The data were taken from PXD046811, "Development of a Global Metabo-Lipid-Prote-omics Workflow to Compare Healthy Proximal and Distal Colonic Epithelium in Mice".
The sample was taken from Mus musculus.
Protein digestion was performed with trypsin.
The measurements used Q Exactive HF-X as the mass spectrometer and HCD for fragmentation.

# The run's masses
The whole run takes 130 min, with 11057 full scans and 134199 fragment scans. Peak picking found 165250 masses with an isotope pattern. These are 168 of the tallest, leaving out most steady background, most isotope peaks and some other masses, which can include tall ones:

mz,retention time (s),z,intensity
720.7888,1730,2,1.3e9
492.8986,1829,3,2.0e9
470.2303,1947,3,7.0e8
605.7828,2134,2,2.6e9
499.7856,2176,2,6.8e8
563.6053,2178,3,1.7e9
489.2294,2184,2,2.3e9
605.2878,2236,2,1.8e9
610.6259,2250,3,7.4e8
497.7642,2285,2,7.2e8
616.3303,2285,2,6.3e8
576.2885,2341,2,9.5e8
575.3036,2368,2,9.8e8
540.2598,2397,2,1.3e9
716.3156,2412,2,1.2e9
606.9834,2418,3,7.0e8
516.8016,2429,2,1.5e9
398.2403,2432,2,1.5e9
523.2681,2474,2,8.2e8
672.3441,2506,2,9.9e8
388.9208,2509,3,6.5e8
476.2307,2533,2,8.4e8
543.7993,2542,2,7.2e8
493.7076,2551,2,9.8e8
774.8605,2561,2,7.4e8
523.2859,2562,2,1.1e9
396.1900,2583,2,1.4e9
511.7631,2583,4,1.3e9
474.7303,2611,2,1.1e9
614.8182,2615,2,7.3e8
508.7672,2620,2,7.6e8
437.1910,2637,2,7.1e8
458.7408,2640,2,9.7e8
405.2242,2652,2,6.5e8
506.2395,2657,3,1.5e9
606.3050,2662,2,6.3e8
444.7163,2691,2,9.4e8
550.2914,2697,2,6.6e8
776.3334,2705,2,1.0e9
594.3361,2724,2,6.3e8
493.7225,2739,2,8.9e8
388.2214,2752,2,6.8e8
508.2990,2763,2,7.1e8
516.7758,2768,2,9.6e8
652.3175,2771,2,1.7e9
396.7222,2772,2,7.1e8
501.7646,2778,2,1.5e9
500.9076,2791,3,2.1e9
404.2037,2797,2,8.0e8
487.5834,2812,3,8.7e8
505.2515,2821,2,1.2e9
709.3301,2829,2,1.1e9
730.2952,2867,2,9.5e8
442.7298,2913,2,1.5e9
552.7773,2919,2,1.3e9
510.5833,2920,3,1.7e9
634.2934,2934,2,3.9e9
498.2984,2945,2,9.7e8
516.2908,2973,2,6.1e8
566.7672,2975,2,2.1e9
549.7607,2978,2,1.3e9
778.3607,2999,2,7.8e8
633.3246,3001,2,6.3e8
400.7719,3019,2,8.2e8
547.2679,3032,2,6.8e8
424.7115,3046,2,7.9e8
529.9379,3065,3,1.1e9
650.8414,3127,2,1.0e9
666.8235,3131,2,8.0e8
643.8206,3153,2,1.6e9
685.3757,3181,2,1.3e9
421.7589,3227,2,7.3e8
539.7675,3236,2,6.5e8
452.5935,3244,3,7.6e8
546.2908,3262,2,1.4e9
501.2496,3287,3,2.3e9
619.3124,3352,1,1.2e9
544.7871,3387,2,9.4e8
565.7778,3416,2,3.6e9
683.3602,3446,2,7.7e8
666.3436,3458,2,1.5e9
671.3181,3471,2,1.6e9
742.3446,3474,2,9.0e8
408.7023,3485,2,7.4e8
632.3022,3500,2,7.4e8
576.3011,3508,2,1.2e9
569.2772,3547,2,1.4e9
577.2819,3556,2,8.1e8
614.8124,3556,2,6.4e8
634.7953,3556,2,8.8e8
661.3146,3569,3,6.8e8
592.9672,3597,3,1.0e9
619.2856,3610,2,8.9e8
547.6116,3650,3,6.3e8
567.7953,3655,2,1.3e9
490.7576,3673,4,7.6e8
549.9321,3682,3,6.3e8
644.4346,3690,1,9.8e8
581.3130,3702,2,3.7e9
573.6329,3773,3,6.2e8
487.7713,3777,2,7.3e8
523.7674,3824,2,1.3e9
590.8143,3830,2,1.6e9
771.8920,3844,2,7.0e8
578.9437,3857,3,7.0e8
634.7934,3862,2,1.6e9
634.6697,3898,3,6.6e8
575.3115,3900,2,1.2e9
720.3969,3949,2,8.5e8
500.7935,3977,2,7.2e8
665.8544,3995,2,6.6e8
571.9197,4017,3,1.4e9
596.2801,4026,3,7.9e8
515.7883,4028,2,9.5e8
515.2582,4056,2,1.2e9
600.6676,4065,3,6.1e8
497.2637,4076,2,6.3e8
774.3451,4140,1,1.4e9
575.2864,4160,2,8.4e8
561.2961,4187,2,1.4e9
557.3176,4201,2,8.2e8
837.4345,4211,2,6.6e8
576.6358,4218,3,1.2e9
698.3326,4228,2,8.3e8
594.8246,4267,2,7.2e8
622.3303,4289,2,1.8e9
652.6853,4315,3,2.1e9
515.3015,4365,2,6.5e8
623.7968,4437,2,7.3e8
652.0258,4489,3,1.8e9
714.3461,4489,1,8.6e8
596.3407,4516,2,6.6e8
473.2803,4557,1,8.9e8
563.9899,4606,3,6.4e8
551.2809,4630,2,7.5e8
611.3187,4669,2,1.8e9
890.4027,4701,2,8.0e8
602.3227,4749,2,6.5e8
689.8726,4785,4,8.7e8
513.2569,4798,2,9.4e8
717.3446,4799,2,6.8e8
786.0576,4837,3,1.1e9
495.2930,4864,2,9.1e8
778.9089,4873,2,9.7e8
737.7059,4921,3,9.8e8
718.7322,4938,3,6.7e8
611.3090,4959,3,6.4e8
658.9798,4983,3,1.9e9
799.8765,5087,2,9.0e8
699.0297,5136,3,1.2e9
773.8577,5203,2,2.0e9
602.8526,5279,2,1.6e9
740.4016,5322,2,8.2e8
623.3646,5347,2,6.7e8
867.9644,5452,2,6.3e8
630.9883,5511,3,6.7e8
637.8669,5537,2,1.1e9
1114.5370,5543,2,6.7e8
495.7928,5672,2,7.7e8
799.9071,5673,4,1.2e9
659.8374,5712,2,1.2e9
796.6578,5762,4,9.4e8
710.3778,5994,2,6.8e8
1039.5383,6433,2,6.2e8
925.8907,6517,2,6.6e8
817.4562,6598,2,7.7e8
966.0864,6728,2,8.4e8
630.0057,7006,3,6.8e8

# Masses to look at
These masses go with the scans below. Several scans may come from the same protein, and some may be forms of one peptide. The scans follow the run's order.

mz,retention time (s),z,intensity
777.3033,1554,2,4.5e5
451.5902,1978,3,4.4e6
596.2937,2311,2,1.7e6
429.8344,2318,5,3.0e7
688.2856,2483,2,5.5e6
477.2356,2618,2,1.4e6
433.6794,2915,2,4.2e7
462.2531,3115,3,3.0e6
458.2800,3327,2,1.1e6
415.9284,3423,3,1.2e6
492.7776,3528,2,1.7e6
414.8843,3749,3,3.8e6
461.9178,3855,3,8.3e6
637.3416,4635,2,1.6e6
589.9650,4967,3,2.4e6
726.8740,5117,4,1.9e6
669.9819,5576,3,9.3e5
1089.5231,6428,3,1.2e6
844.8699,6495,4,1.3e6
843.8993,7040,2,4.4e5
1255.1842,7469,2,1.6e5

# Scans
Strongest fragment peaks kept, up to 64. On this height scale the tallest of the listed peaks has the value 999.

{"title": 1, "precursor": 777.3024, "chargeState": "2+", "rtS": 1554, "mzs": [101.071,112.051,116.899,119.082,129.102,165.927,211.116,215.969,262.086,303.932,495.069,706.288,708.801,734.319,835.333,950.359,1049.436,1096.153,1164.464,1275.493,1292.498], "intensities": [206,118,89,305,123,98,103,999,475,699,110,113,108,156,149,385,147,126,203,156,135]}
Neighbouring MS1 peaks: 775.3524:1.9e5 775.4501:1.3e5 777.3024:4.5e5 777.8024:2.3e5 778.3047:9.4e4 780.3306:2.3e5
ID: TC[Carbamidomethyl]QDVDEC[Carbamidomethyl]QQDR [almost certain]
Source protein: Growth arrest-specific protein 6 (Gas6, Q61592)
Fragment ions:
ion	m/z
y5	706.288
y6	835.333
y7	950.359
y8	1049.436
y9	1164.464
y10	1292.498
b2	262.086
y10-NH3	1275.493
imm Q	101.071

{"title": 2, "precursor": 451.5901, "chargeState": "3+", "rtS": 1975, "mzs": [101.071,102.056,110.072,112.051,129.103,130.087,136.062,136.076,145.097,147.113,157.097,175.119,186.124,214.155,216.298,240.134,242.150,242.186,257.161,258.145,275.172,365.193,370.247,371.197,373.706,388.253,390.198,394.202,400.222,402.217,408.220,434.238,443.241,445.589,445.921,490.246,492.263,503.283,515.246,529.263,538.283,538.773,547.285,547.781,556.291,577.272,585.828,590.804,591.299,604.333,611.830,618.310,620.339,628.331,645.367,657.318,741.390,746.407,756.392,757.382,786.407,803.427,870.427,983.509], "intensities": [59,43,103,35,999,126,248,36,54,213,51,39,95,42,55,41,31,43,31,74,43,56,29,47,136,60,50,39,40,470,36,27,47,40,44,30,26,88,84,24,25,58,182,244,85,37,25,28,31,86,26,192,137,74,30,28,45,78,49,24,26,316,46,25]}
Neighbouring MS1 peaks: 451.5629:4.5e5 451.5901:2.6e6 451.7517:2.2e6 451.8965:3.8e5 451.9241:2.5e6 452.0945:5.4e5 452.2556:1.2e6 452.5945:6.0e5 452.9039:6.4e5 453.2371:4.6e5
ID: LKQIEHTLNEK [almost certain]
Source protein: cAMP-dependent protein kinase catalytic subunit beta (Prkacb, P68181) (or a close relative)
Fragment ions:
ion	m/z
y1	147.113
y3	390.198
y4	503.283
y5	604.333
y6	741.390
y6 2+	371.197
y7	870.427
y8	983.509
y8 2+	492.263
y9 2+	556.291
y10 2+	620.339
b2	242.186
b3	370.247
y1-H2O	129.103
y1-NH3	130.087
y2-H2O	258.145
y9-H2O 2+	547.285
y9-NH3 2+	547.781
y10-NH3 2+	611.830
parent-H2O 3+	445.589
imm Q	101.071
imm E	102.056
imm H	110.072
parent-H2O 3+ 13C	445.921

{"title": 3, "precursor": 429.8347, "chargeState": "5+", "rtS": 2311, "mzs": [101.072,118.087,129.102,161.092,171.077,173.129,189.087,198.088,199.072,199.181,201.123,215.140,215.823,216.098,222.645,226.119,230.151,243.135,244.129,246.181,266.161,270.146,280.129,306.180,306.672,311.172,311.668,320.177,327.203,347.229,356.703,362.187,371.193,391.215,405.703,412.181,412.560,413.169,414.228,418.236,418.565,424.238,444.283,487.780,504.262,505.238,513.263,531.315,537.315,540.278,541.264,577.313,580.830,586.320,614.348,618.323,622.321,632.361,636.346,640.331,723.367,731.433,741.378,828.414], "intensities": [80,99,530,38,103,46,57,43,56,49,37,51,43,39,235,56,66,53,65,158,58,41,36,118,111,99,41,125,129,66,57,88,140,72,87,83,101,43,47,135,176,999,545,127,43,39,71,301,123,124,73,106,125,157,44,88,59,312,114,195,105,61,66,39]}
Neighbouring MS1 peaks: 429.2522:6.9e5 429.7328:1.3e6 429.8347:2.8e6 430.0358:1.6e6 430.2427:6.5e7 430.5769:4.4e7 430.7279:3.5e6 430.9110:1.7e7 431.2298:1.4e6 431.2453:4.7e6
ID: AYIAPHTIIVGDFNTPLSSK with an M+1 precursor [less likely]; LEC[Carbamidomethyl]IARDAELVDKSVADLK [less likely]
More than one sequence is compatible with the scan.
Source protein: LINE-1 retrotransposable element ORF2 protein (Pol, P11369), if the peptide is right
Fragment ions under the best match:
ion	m/z
y3 2+	161.092
y5	531.315
y5 2+	266.161
y6	632.361
y1-H2O	129.102
y6-H2O	614.348

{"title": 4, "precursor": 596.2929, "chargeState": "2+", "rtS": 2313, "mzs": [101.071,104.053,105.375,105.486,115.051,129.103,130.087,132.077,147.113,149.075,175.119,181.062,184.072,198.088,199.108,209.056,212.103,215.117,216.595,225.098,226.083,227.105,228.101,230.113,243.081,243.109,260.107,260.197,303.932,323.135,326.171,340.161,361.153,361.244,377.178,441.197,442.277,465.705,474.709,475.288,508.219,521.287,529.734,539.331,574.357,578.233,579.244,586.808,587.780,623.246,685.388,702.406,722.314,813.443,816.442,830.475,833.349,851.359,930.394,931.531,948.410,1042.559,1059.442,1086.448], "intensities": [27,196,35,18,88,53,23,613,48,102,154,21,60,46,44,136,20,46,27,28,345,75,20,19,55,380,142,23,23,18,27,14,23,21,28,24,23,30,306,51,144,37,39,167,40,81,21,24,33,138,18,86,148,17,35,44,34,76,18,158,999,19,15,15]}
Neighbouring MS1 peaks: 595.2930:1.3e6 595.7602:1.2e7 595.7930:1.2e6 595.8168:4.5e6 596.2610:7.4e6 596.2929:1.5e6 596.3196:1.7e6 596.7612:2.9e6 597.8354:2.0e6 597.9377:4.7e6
ID: ASSENYPPVAR with an M+1 precursor [more likely than not]
Source protein: Sorbin and SH3 domain containing 1 (Sorbs1, A0A668KLG2), if the peptide is right
Fragment ions:
ion	m/z
y1	175.119
y4	442.277
y5	539.331
y7	816.442
b3-H2O	228.101

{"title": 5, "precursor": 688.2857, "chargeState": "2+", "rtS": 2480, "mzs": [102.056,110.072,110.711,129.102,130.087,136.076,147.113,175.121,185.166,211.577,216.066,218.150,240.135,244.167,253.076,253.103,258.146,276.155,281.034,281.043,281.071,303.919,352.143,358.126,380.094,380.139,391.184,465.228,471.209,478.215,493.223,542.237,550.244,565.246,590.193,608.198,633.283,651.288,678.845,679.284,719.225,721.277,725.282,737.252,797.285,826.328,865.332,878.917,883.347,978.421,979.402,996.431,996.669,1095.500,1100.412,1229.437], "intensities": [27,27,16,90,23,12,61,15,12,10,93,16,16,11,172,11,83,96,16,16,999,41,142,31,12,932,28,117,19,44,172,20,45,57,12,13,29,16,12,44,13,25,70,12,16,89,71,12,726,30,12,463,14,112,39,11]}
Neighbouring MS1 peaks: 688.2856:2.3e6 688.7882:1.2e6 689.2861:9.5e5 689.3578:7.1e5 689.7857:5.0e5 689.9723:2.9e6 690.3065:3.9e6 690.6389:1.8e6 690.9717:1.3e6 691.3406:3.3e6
ID: C[Pyro-carbamidomethyl]HVIGTC[Carbamidomethyl]SSDEK [more likely than not]
Source protein: Prostaglandin reductase-3 (Ptgr3, Q8BGC4), if the peptide is right
Fragment ions:
ion	m/z
y1	147.113
y2	276.155
y3	391.184
y4	478.215
y5	565.246
y6	725.282
y7	826.328
y8	883.347
y9	996.431
y10	1095.500
b2	281.071
b3	380.139
b4	493.223
b5	550.244
b6	651.288
b10	1100.412
y1-H2O	129.102
y1-NH3	130.087
y2-H2O	258.146
y8-H2O	865.332
y9-H2O	978.421
y9-NH3	979.402
b6-H2O	633.283
a2	253.076
a3	352.143
a4	465.228
parent-H2O 2+	679.284
imm E	102.056
imm H	110.072

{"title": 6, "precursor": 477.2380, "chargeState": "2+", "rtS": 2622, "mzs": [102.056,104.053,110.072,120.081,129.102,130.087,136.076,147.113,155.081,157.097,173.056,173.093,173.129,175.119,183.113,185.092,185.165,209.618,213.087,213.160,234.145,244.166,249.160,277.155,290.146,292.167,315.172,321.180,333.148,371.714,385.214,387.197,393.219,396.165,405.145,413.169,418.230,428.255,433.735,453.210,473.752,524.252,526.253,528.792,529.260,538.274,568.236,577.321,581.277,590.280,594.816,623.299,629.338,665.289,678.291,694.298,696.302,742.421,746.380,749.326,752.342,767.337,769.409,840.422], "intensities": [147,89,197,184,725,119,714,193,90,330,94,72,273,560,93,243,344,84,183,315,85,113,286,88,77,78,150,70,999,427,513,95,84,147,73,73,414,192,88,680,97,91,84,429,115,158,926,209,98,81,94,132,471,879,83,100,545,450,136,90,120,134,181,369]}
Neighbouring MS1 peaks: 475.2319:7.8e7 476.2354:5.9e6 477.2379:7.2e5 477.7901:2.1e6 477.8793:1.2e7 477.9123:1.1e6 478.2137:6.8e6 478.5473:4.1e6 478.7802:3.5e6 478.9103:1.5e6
ID: no reliable match

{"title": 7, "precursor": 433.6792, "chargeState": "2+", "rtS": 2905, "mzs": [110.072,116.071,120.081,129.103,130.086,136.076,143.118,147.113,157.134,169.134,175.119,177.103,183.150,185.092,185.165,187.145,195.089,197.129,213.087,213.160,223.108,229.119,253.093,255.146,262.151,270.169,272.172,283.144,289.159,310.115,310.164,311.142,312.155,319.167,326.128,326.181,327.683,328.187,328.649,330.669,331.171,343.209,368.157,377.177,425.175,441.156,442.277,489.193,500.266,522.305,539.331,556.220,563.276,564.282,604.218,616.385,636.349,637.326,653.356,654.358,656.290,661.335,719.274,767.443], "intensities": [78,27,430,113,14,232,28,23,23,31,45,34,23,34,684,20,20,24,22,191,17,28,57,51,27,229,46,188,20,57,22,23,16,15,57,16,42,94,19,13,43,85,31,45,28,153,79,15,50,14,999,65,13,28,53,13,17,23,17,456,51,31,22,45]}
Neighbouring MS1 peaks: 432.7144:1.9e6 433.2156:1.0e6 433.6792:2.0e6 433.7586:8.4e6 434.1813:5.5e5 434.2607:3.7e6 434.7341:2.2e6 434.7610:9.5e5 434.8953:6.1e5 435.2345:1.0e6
ID: FYMGHDP [almost certain]
Source protein: NADH dehydrogenase [ubiquinone] 1 alpha subcomplex subunit 6 (Ndufa6, Q9CQZ5)
Fragment ions:
ion	m/z
y1	116.071
y3	368.157
y4	425.175
y5	556.220
y6	719.274
b2	311.142
y2-H2O	213.087
a2	283.144
int GHD	310.115
int MGH	326.128
int MGHD	441.156
int YMGH	489.193
imm H	110.072
imm F	120.081
imm Y	136.076
Further peaks fit a co-eluting peptide: VIDPVAPR [z=2] - y1 175.119, b2 213.160, y2 272.172, b3 328.187, y3 343.209, y4 442.277, y5 539.331, y6 654.358, y7 767.443

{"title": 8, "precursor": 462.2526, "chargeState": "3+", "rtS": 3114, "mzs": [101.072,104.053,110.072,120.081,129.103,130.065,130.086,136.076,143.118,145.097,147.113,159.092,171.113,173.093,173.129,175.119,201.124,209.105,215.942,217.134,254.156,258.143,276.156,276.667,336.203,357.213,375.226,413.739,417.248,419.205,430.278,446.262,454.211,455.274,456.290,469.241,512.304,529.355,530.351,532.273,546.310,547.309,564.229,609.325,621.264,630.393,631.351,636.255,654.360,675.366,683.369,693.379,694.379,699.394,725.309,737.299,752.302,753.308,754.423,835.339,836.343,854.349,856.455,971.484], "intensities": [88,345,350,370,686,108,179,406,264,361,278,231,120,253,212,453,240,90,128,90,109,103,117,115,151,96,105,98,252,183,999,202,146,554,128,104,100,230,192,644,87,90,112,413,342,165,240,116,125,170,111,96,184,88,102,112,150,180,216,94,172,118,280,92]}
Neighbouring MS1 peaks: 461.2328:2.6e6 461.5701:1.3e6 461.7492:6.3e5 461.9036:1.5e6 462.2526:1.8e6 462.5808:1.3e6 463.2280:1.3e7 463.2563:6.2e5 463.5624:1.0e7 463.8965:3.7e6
ID: TALKDPGAVDLER [almost certain]
Source protein: MIF4G domain-containing protein (Mif4gd, Q3UBZ5)
Fragment ions:
ion	m/z
y1	175.119
y3	417.248
y4	532.273
y8	856.455
y9	971.484
b2	173.093
b7	683.369
b6-NH3	609.325
a2	145.097
int LKD	357.213
Further peaks fit a co-eluting peptide: RYEDGMTVGVVR [z=3] - y4 430.278, b5 621.264, y6 630.393, b6 752.302

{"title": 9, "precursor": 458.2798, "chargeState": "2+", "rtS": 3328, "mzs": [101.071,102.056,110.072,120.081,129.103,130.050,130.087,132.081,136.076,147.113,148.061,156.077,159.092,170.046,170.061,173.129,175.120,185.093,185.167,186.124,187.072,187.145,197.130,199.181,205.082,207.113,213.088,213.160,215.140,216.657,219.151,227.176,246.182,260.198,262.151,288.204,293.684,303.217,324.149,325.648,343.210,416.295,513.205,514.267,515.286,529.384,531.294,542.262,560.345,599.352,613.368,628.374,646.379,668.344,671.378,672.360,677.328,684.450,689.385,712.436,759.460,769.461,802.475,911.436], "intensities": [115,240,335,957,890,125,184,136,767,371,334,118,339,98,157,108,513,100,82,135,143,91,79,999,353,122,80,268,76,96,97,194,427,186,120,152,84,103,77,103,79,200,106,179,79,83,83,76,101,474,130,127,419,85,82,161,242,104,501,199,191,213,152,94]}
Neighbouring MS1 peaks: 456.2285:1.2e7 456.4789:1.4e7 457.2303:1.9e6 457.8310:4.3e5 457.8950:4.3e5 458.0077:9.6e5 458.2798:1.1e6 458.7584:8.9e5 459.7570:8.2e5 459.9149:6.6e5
ID: LIEEKVGK [highly likely]
Source protein: LINE-1 retrotransposable element ORF2 protein (Pol, P11369)
Fragment ions:
ion	m/z
y1	147.113
y5	560.345
y6	689.385
y7	802.475
b2	227.176
b5	613.368
b6	712.436
b7	769.461
y1-H2O	129.103
y1-NH3	130.087
y2-H2O	186.124
y6-H2O	671.378
y6-NH3	672.360
a2	199.181
imm E	102.056

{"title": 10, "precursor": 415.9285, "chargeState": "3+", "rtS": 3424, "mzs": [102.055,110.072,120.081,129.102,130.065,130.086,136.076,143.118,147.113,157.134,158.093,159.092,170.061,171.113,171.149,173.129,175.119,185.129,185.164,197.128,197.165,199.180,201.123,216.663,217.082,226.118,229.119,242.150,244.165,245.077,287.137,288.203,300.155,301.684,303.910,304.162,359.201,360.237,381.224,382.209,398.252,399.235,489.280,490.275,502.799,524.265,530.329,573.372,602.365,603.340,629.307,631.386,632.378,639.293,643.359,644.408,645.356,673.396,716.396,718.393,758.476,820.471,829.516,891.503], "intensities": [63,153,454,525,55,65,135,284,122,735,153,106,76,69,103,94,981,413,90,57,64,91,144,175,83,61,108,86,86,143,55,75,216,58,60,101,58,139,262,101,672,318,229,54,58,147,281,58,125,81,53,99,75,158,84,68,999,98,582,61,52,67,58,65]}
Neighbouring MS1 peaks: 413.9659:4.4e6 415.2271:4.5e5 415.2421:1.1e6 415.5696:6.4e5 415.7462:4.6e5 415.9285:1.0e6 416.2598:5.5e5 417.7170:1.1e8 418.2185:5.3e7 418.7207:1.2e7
ID: KIIAFALEGKR [almost certain]
Source protein: Trans-Golgi network integral membrane protein 1 (Tgoln1, Q62313) (or a close relative)
Fragment ions:
ion	m/z
y1	175.119
y3	360.237
y4	489.280
y5	602.365
y5 2+	301.684
y6	673.396
y7	820.471
y8	891.503
y9 2+	502.799
b5	573.372
b6	644.408
y1-NH3	158.093
int LEG	300.155
imm E	102.055
imm F	120.081

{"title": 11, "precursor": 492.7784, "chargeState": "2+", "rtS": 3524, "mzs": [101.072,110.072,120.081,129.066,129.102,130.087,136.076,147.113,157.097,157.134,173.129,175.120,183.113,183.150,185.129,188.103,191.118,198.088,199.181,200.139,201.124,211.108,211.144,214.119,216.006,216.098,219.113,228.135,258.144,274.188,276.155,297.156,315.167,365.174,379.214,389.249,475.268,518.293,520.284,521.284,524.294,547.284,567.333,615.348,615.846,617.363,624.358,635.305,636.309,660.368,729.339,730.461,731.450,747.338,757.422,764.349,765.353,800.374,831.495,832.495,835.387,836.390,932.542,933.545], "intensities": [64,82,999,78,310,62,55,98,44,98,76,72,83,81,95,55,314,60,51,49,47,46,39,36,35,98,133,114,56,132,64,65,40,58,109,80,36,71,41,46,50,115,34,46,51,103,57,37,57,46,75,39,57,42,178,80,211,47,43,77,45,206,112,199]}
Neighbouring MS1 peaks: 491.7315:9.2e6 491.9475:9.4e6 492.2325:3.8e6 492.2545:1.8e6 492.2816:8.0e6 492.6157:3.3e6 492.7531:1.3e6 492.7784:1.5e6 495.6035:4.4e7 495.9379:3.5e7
ID: LNPLSADVR [highly likely]
Source protein: Leucine-rich repeat-containing protein 20 (Lrrc20, Q8CI70)
Fragment ions:
ion	m/z
y1	175.120
y2	274.188
y5	547.284
y6	660.368
y7	757.422
y7 2+	379.214
b2	228.135
b2-NH3	211.108
a2	200.139
Further peaks fit a co-eluting peptide: AGVNTVTTLVENKK [z=3] - b2 129.066, y1 147.113, y3 389.249, y4 518.293, y5 617.363, y7 831.495, y8 932.542

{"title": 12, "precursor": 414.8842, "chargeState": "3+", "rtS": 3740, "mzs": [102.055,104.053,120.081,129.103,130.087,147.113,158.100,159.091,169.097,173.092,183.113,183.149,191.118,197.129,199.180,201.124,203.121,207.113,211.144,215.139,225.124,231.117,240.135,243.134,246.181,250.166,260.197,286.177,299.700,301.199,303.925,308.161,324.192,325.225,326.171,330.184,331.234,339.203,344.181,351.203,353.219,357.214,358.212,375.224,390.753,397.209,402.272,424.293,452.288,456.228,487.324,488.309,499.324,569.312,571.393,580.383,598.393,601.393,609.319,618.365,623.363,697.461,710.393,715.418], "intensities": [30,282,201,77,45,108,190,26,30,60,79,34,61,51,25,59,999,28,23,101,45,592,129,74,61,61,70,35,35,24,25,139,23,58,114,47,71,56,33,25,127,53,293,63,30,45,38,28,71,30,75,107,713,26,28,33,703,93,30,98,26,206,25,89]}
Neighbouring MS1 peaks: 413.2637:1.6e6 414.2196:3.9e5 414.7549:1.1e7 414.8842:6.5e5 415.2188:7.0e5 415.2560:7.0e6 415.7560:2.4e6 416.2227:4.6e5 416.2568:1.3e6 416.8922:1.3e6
ID: FAWQSPTIHR [about even]
Source protein: Sorbin and SH3 domain containing 1 (Sorbs1, A0A668KLG2), if the peptide is right
Fragment ions:
ion	m/z
y5	623.363
y6	710.393
a2	191.118
imm F	120.081
imm W	159.091
Further peaks fit a co-eluting peptide: MVVPAALK [z=2] - y1 147.113, b2 231.117, y2 260.197, b3 330.184, y3 331.234, y4 402.272, y5 499.324, b6 569.312, y6 598.393, y7 697.461

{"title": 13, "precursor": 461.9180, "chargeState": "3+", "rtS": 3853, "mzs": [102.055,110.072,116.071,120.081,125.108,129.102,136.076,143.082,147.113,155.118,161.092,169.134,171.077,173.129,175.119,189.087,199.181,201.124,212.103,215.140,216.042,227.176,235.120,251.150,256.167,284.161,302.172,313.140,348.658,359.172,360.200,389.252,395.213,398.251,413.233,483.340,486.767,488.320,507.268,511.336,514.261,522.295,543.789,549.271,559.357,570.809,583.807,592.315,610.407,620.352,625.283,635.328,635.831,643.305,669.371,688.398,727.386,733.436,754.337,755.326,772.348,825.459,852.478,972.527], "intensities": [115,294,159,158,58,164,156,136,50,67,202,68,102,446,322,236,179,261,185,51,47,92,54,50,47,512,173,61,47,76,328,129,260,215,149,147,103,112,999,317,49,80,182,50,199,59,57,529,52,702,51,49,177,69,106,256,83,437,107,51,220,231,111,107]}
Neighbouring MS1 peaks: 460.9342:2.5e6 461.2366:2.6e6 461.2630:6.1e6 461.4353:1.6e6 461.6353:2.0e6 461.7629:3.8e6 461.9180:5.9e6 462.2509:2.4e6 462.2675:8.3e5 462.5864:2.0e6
ID: LSPNFHEAVTLR [almost certain]
Source protein: Prostaglandin reductase-3 (Ptgr3, Q8BGC4)
Fragment ions:
ion	m/z
y1	175.119
y3	389.252
y4	488.320
y5	559.357
y6	688.398
y7	825.459
y7 2+	413.233
y8	972.527
y8 2+	486.767
y9 2+	543.789
y10 2+	592.315
y10 3+	395.213
y11 2+	635.831
b2	201.124
y10-NH3 2+	583.807
a2	173.129
int PNF	359.172
imm E	102.055
imm H	110.072
imm F	120.081
Further peaks fit a co-eluting peptide: STLLFGQR [z=2] - b2 189.087, b3 302.172, y3 360.200, y4 507.268, y5 620.352, y6 733.436

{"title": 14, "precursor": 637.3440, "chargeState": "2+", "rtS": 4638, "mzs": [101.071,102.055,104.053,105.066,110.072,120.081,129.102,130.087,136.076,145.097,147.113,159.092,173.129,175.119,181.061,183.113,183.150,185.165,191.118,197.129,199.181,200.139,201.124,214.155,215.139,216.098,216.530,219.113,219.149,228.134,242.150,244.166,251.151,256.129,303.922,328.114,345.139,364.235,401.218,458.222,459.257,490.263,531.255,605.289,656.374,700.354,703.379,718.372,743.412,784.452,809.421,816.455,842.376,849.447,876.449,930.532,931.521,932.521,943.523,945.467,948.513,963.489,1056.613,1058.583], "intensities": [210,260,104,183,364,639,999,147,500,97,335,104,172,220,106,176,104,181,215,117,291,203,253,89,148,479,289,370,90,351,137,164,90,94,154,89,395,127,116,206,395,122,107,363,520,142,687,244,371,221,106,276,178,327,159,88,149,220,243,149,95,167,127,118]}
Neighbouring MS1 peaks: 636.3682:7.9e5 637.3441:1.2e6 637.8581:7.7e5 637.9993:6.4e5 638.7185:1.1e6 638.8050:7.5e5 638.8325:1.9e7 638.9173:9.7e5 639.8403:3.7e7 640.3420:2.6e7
ID: SQEIIPFPNTK [almost certain]
Source protein: Tyrosyl-DNA phosphodiesterase 2 (Tdp2, Q9JJX7)
Fragment ions:
ion	m/z
y1	147.113
y4	459.257
y6	703.379
y7	816.455
y9	1058.583
b2	216.098
b3	345.139
b4	458.222
y1-H2O	129.102
y1-NH3	130.087
b3-NH3	328.114
imm Q	101.071
imm E	102.055
imm F	120.081

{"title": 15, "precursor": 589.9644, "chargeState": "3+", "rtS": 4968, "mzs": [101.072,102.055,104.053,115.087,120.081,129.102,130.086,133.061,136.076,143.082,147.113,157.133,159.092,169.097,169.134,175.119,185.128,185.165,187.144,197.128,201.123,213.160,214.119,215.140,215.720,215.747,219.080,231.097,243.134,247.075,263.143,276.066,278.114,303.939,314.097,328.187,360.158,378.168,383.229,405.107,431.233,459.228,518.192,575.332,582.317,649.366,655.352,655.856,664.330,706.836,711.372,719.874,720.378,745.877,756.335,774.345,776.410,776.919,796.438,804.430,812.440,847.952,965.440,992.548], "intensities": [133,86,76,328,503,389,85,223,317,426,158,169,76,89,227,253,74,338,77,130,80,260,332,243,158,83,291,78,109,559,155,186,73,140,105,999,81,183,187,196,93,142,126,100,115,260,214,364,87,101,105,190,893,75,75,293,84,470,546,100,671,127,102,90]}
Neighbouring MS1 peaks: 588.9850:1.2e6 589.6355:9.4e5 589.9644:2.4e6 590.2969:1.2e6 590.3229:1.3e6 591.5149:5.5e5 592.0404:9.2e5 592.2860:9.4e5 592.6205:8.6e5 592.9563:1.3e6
ID: ELLSNVDQDVHELEK [highly likely]
Source protein: Rho guanine nucleotide exchange factor 2 (Arhgef2, Q60875)
Fragment ions:
ion	m/z
y1	147.113
y5	655.352
y12 2+	706.836
b2	243.134
y1-H2O	129.102
y1-NH3	130.086
a1	102.055
a2	215.140
imm Q	101.072

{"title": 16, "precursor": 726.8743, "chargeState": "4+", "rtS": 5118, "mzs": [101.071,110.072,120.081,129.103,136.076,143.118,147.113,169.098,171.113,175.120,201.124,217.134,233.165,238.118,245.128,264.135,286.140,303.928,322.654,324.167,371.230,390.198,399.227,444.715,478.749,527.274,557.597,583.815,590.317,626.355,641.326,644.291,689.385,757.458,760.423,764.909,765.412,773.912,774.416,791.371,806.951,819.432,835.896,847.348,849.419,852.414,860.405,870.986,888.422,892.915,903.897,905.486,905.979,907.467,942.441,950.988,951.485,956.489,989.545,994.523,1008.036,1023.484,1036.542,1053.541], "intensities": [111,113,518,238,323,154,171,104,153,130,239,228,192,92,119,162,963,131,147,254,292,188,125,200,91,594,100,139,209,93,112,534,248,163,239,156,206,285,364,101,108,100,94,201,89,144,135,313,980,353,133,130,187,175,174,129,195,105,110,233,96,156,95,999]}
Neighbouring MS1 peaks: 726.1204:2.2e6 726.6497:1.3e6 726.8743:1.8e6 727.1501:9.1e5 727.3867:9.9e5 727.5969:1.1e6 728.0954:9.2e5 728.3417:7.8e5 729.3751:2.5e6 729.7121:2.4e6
ID: SVHPSLSADKPQVLSPPC[Carbamidomethyl]LPFPQEDR with an M+3 precursor [highly likely]
Source protein: Sorbin and SH3 domain containing 1 (Sorbs1, A0A668KLG2)
Fragment ions:
ion	m/z
y1	175.120
y5	644.291
y5 2+	322.654
y6	791.371
y7	888.422
y7 2+	444.715
b3	324.167
b8 2+	390.198
b15 2+	773.912
b18 2+	950.988
y18-NH3 2+	1053.541
b2-H2O	169.098
b15-H2O 2+	764.909
b15-NH3 2+	765.412
imm Q	101.071
imm H	110.072
imm F	120.081
b15 2+ 13C	774.416
b18 2+ 13C	951.485

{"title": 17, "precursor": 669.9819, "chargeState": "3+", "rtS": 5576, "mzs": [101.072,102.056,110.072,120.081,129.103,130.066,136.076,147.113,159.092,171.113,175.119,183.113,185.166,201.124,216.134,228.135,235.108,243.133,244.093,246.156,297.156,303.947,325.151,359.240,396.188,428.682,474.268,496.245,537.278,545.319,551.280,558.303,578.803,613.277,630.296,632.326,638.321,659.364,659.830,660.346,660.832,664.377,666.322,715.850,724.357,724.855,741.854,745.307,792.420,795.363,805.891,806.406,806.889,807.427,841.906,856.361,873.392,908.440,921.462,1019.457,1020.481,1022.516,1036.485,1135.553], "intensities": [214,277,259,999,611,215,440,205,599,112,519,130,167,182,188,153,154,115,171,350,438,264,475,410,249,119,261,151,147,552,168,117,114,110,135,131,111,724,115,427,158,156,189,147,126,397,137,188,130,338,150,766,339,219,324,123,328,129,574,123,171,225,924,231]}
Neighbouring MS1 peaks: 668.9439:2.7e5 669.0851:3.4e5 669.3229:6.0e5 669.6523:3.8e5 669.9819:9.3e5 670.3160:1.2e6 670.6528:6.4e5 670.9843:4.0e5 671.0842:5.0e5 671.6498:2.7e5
ID: SKNNWDQVDDFNWLAR [almost certain]
Source protein: Tubulin-specific chaperone C (Tbcc, Q8VCN9)
Fragment ions:
ion	m/z
y1	175.119
y2	246.156
y3	359.240
y4	545.319
y5	659.364
y7	921.462
y8	1036.485
y9	1135.553
b2	216.134
b5	630.296
b7	873.392
y8-NH3	1019.457
b5-NH3	613.277
b7-NH3	856.361
b7-NH3 2+	428.682
imm Q	101.072
imm F	120.081
imm W	159.092

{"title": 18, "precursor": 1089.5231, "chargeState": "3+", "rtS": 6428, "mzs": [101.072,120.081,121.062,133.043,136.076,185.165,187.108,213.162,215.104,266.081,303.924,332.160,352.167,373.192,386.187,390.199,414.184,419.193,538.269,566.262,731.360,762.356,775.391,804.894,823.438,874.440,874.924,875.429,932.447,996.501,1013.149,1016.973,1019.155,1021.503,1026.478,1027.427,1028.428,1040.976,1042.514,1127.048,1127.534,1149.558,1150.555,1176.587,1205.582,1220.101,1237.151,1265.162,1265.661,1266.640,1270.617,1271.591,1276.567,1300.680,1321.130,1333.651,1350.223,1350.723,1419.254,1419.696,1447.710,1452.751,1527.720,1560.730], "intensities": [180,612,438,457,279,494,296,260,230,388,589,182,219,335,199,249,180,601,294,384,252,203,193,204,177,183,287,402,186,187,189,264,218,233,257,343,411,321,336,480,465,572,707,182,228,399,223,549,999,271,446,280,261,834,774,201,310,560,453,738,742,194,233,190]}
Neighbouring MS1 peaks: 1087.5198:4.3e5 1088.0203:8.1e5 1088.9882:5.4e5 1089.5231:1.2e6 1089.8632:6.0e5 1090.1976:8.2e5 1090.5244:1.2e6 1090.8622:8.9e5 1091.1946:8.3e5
ID: VLC[Carbamidomethyl]GPVTTSVFLEDC[Carbamidomethyl]RDC[Carbamidomethyl]VLAVAC[Carbamidomethyl]QQLR [highly likely]
Source protein: Tubulin-specific chaperone C (Tbcc, Q8VCN9)
Fragment ions:
ion	m/z
y6	775.391
y14 2+	874.924
y15 2+	932.447
y18 2+	1127.048
y19 2+	1176.587
y20 2+	1220.101
y21 2+	1270.617
y22 2+	1321.130
y25 2+	1447.710
y26 2+	1527.720
b2	213.162
b3	373.192
y11-NH3	1300.680
b10-H2O	996.501
a2	185.165
int C[Carbamidomethyl]GPV	414.184
imm Q	101.072
imm F	120.081
imm C(cam)	133.043
y14 2+ 13C	875.429

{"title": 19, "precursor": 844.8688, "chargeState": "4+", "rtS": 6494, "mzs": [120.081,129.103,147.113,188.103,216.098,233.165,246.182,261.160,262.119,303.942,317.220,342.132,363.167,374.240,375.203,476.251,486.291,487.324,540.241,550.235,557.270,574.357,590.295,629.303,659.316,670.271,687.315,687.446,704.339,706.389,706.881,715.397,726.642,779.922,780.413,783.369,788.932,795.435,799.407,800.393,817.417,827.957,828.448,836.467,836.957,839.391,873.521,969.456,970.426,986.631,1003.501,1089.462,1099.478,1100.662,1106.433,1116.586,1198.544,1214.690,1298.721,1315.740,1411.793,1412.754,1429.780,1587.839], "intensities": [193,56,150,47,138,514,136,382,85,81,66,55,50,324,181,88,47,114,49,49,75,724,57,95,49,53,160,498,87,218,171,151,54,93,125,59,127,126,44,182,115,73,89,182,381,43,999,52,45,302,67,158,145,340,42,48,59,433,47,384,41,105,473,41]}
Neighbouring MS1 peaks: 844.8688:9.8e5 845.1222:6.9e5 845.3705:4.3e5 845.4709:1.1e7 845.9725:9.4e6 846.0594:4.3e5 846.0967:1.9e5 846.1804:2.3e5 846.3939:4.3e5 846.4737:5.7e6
ID: no reliable match

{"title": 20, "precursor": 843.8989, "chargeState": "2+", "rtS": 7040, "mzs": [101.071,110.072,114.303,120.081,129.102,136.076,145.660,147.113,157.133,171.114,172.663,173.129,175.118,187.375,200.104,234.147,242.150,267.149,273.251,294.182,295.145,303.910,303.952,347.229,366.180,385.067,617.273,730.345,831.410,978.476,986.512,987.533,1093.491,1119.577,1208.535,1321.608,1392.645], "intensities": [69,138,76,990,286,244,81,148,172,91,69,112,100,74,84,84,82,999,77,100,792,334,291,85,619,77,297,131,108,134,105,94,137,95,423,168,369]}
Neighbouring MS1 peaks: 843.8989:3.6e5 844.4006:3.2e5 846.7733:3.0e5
ID: FFALDDFTIC[Carbamidomethyl]YFK [almost certain]
Source protein: Pleckstrin homology domain-containing family A member 2 (Plekha2, Q9ERS5)
Fragment ions:
ion	m/z
y1	147.113
y2	294.182
y4	617.273
y5	730.345
y6	831.410
y7	978.476
y8	1093.491
y9	1208.535
y10	1321.608
y11	1392.645
b2	295.145
b3	366.180
y1-H2O	129.102
a2	267.149
imm F	120.081
imm Y	136.076

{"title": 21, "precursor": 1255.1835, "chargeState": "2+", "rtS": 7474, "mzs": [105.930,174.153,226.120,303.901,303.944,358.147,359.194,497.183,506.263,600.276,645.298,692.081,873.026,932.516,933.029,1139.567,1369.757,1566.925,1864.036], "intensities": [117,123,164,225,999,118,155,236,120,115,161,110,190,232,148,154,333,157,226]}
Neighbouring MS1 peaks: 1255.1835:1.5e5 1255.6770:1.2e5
ID: GC[Carbamidomethyl]VGLSAPQLGVPLQVLALEFPDK with an M+1 precursor [about even]
Source protein: Peptide deformylase, mitochondrial (Pdf, S4R2K0), if the peptide is right
Fragment ions:
ion	m/z
y3	359.194
y4	506.263
y8	932.516
y12	1369.757
y17	1864.036
b7	645.298
b12	1139.567

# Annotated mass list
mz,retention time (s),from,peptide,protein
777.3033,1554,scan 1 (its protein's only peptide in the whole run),TC[Carbamidomethyl]QDVDEC[Carbamidomethyl]QQDR,Gas6 (rests on one peptide)
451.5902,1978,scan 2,LKQIEHTLNEK,Prkacb (or a close relative)
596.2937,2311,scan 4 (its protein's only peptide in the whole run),ASSENYPPVAR with an M+1 precursor (uncertain),"Sorbs1, if the peptide is right (rests on one peptide)"
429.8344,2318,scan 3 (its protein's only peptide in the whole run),AYIAPHTIIVGDFNTPLSSK with an M+1 precursor (only a guess),"Pol, if the peptide is right (rests on one peptide)"
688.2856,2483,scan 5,C[Pyro-carbamidomethyl]HVIGTC[Carbamidomethyl]SSDEK (uncertain),"Ptgr3, if the peptide is right"
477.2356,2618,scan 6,unknown,-
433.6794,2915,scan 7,FYMGHDP,Ndufa6
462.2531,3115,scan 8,TALKDPGAVDLER,Mif4gd
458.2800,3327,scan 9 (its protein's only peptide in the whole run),LIEEKVGK,Pol (rests on one peptide)
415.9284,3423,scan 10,KIIAFALEGKR,Tgoln1 (or a close relative)
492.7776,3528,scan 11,LNPLSADVR,Lrrc20
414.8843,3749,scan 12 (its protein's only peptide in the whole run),FAWQSPTIHR (uncertain),"Sorbs1, if the peptide is right (rests on one peptide)"
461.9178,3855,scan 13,LSPNFHEAVTLR,Ptgr3
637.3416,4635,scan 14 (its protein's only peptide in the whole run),SQEIIPFPNTK,Tdp2 (rests on one peptide)
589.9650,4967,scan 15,ELLSNVDQDVHELEK,Arhgef2
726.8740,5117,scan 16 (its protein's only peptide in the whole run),SVHPSLSADKPQVLSPPC[Carbamidomethyl]LPFPQEDR with an M+3 precursor,Sorbs1 (rests on one peptide)
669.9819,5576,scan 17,SKNNWDQVDDFNWLAR,Tbcc
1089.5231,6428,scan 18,VLC[Carbamidomethyl]GPVTTSVFLEDC[Carbamidomethyl]RDC[Carbamidomethyl]VLAVAC[Carbamidomethyl]QQLR,Tbcc
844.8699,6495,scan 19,unknown,-
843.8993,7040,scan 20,FFALDDFTIC[Carbamidomethyl]YFK,Plekha2
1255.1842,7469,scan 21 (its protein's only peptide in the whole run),GC[Carbamidomethyl]VGLSAPQLGVPLQVLALEFPDK with an M+1 precursor (uncertain),"Pdf, if the peptide is right (rests on one peptide)"

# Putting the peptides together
- Scans 17 and 18: 2 peptides of Tubulin-specific chaperone C (Tbcc, Q8VCN9). These scans cover residues 230-257 and 306-321 of its 341 residues.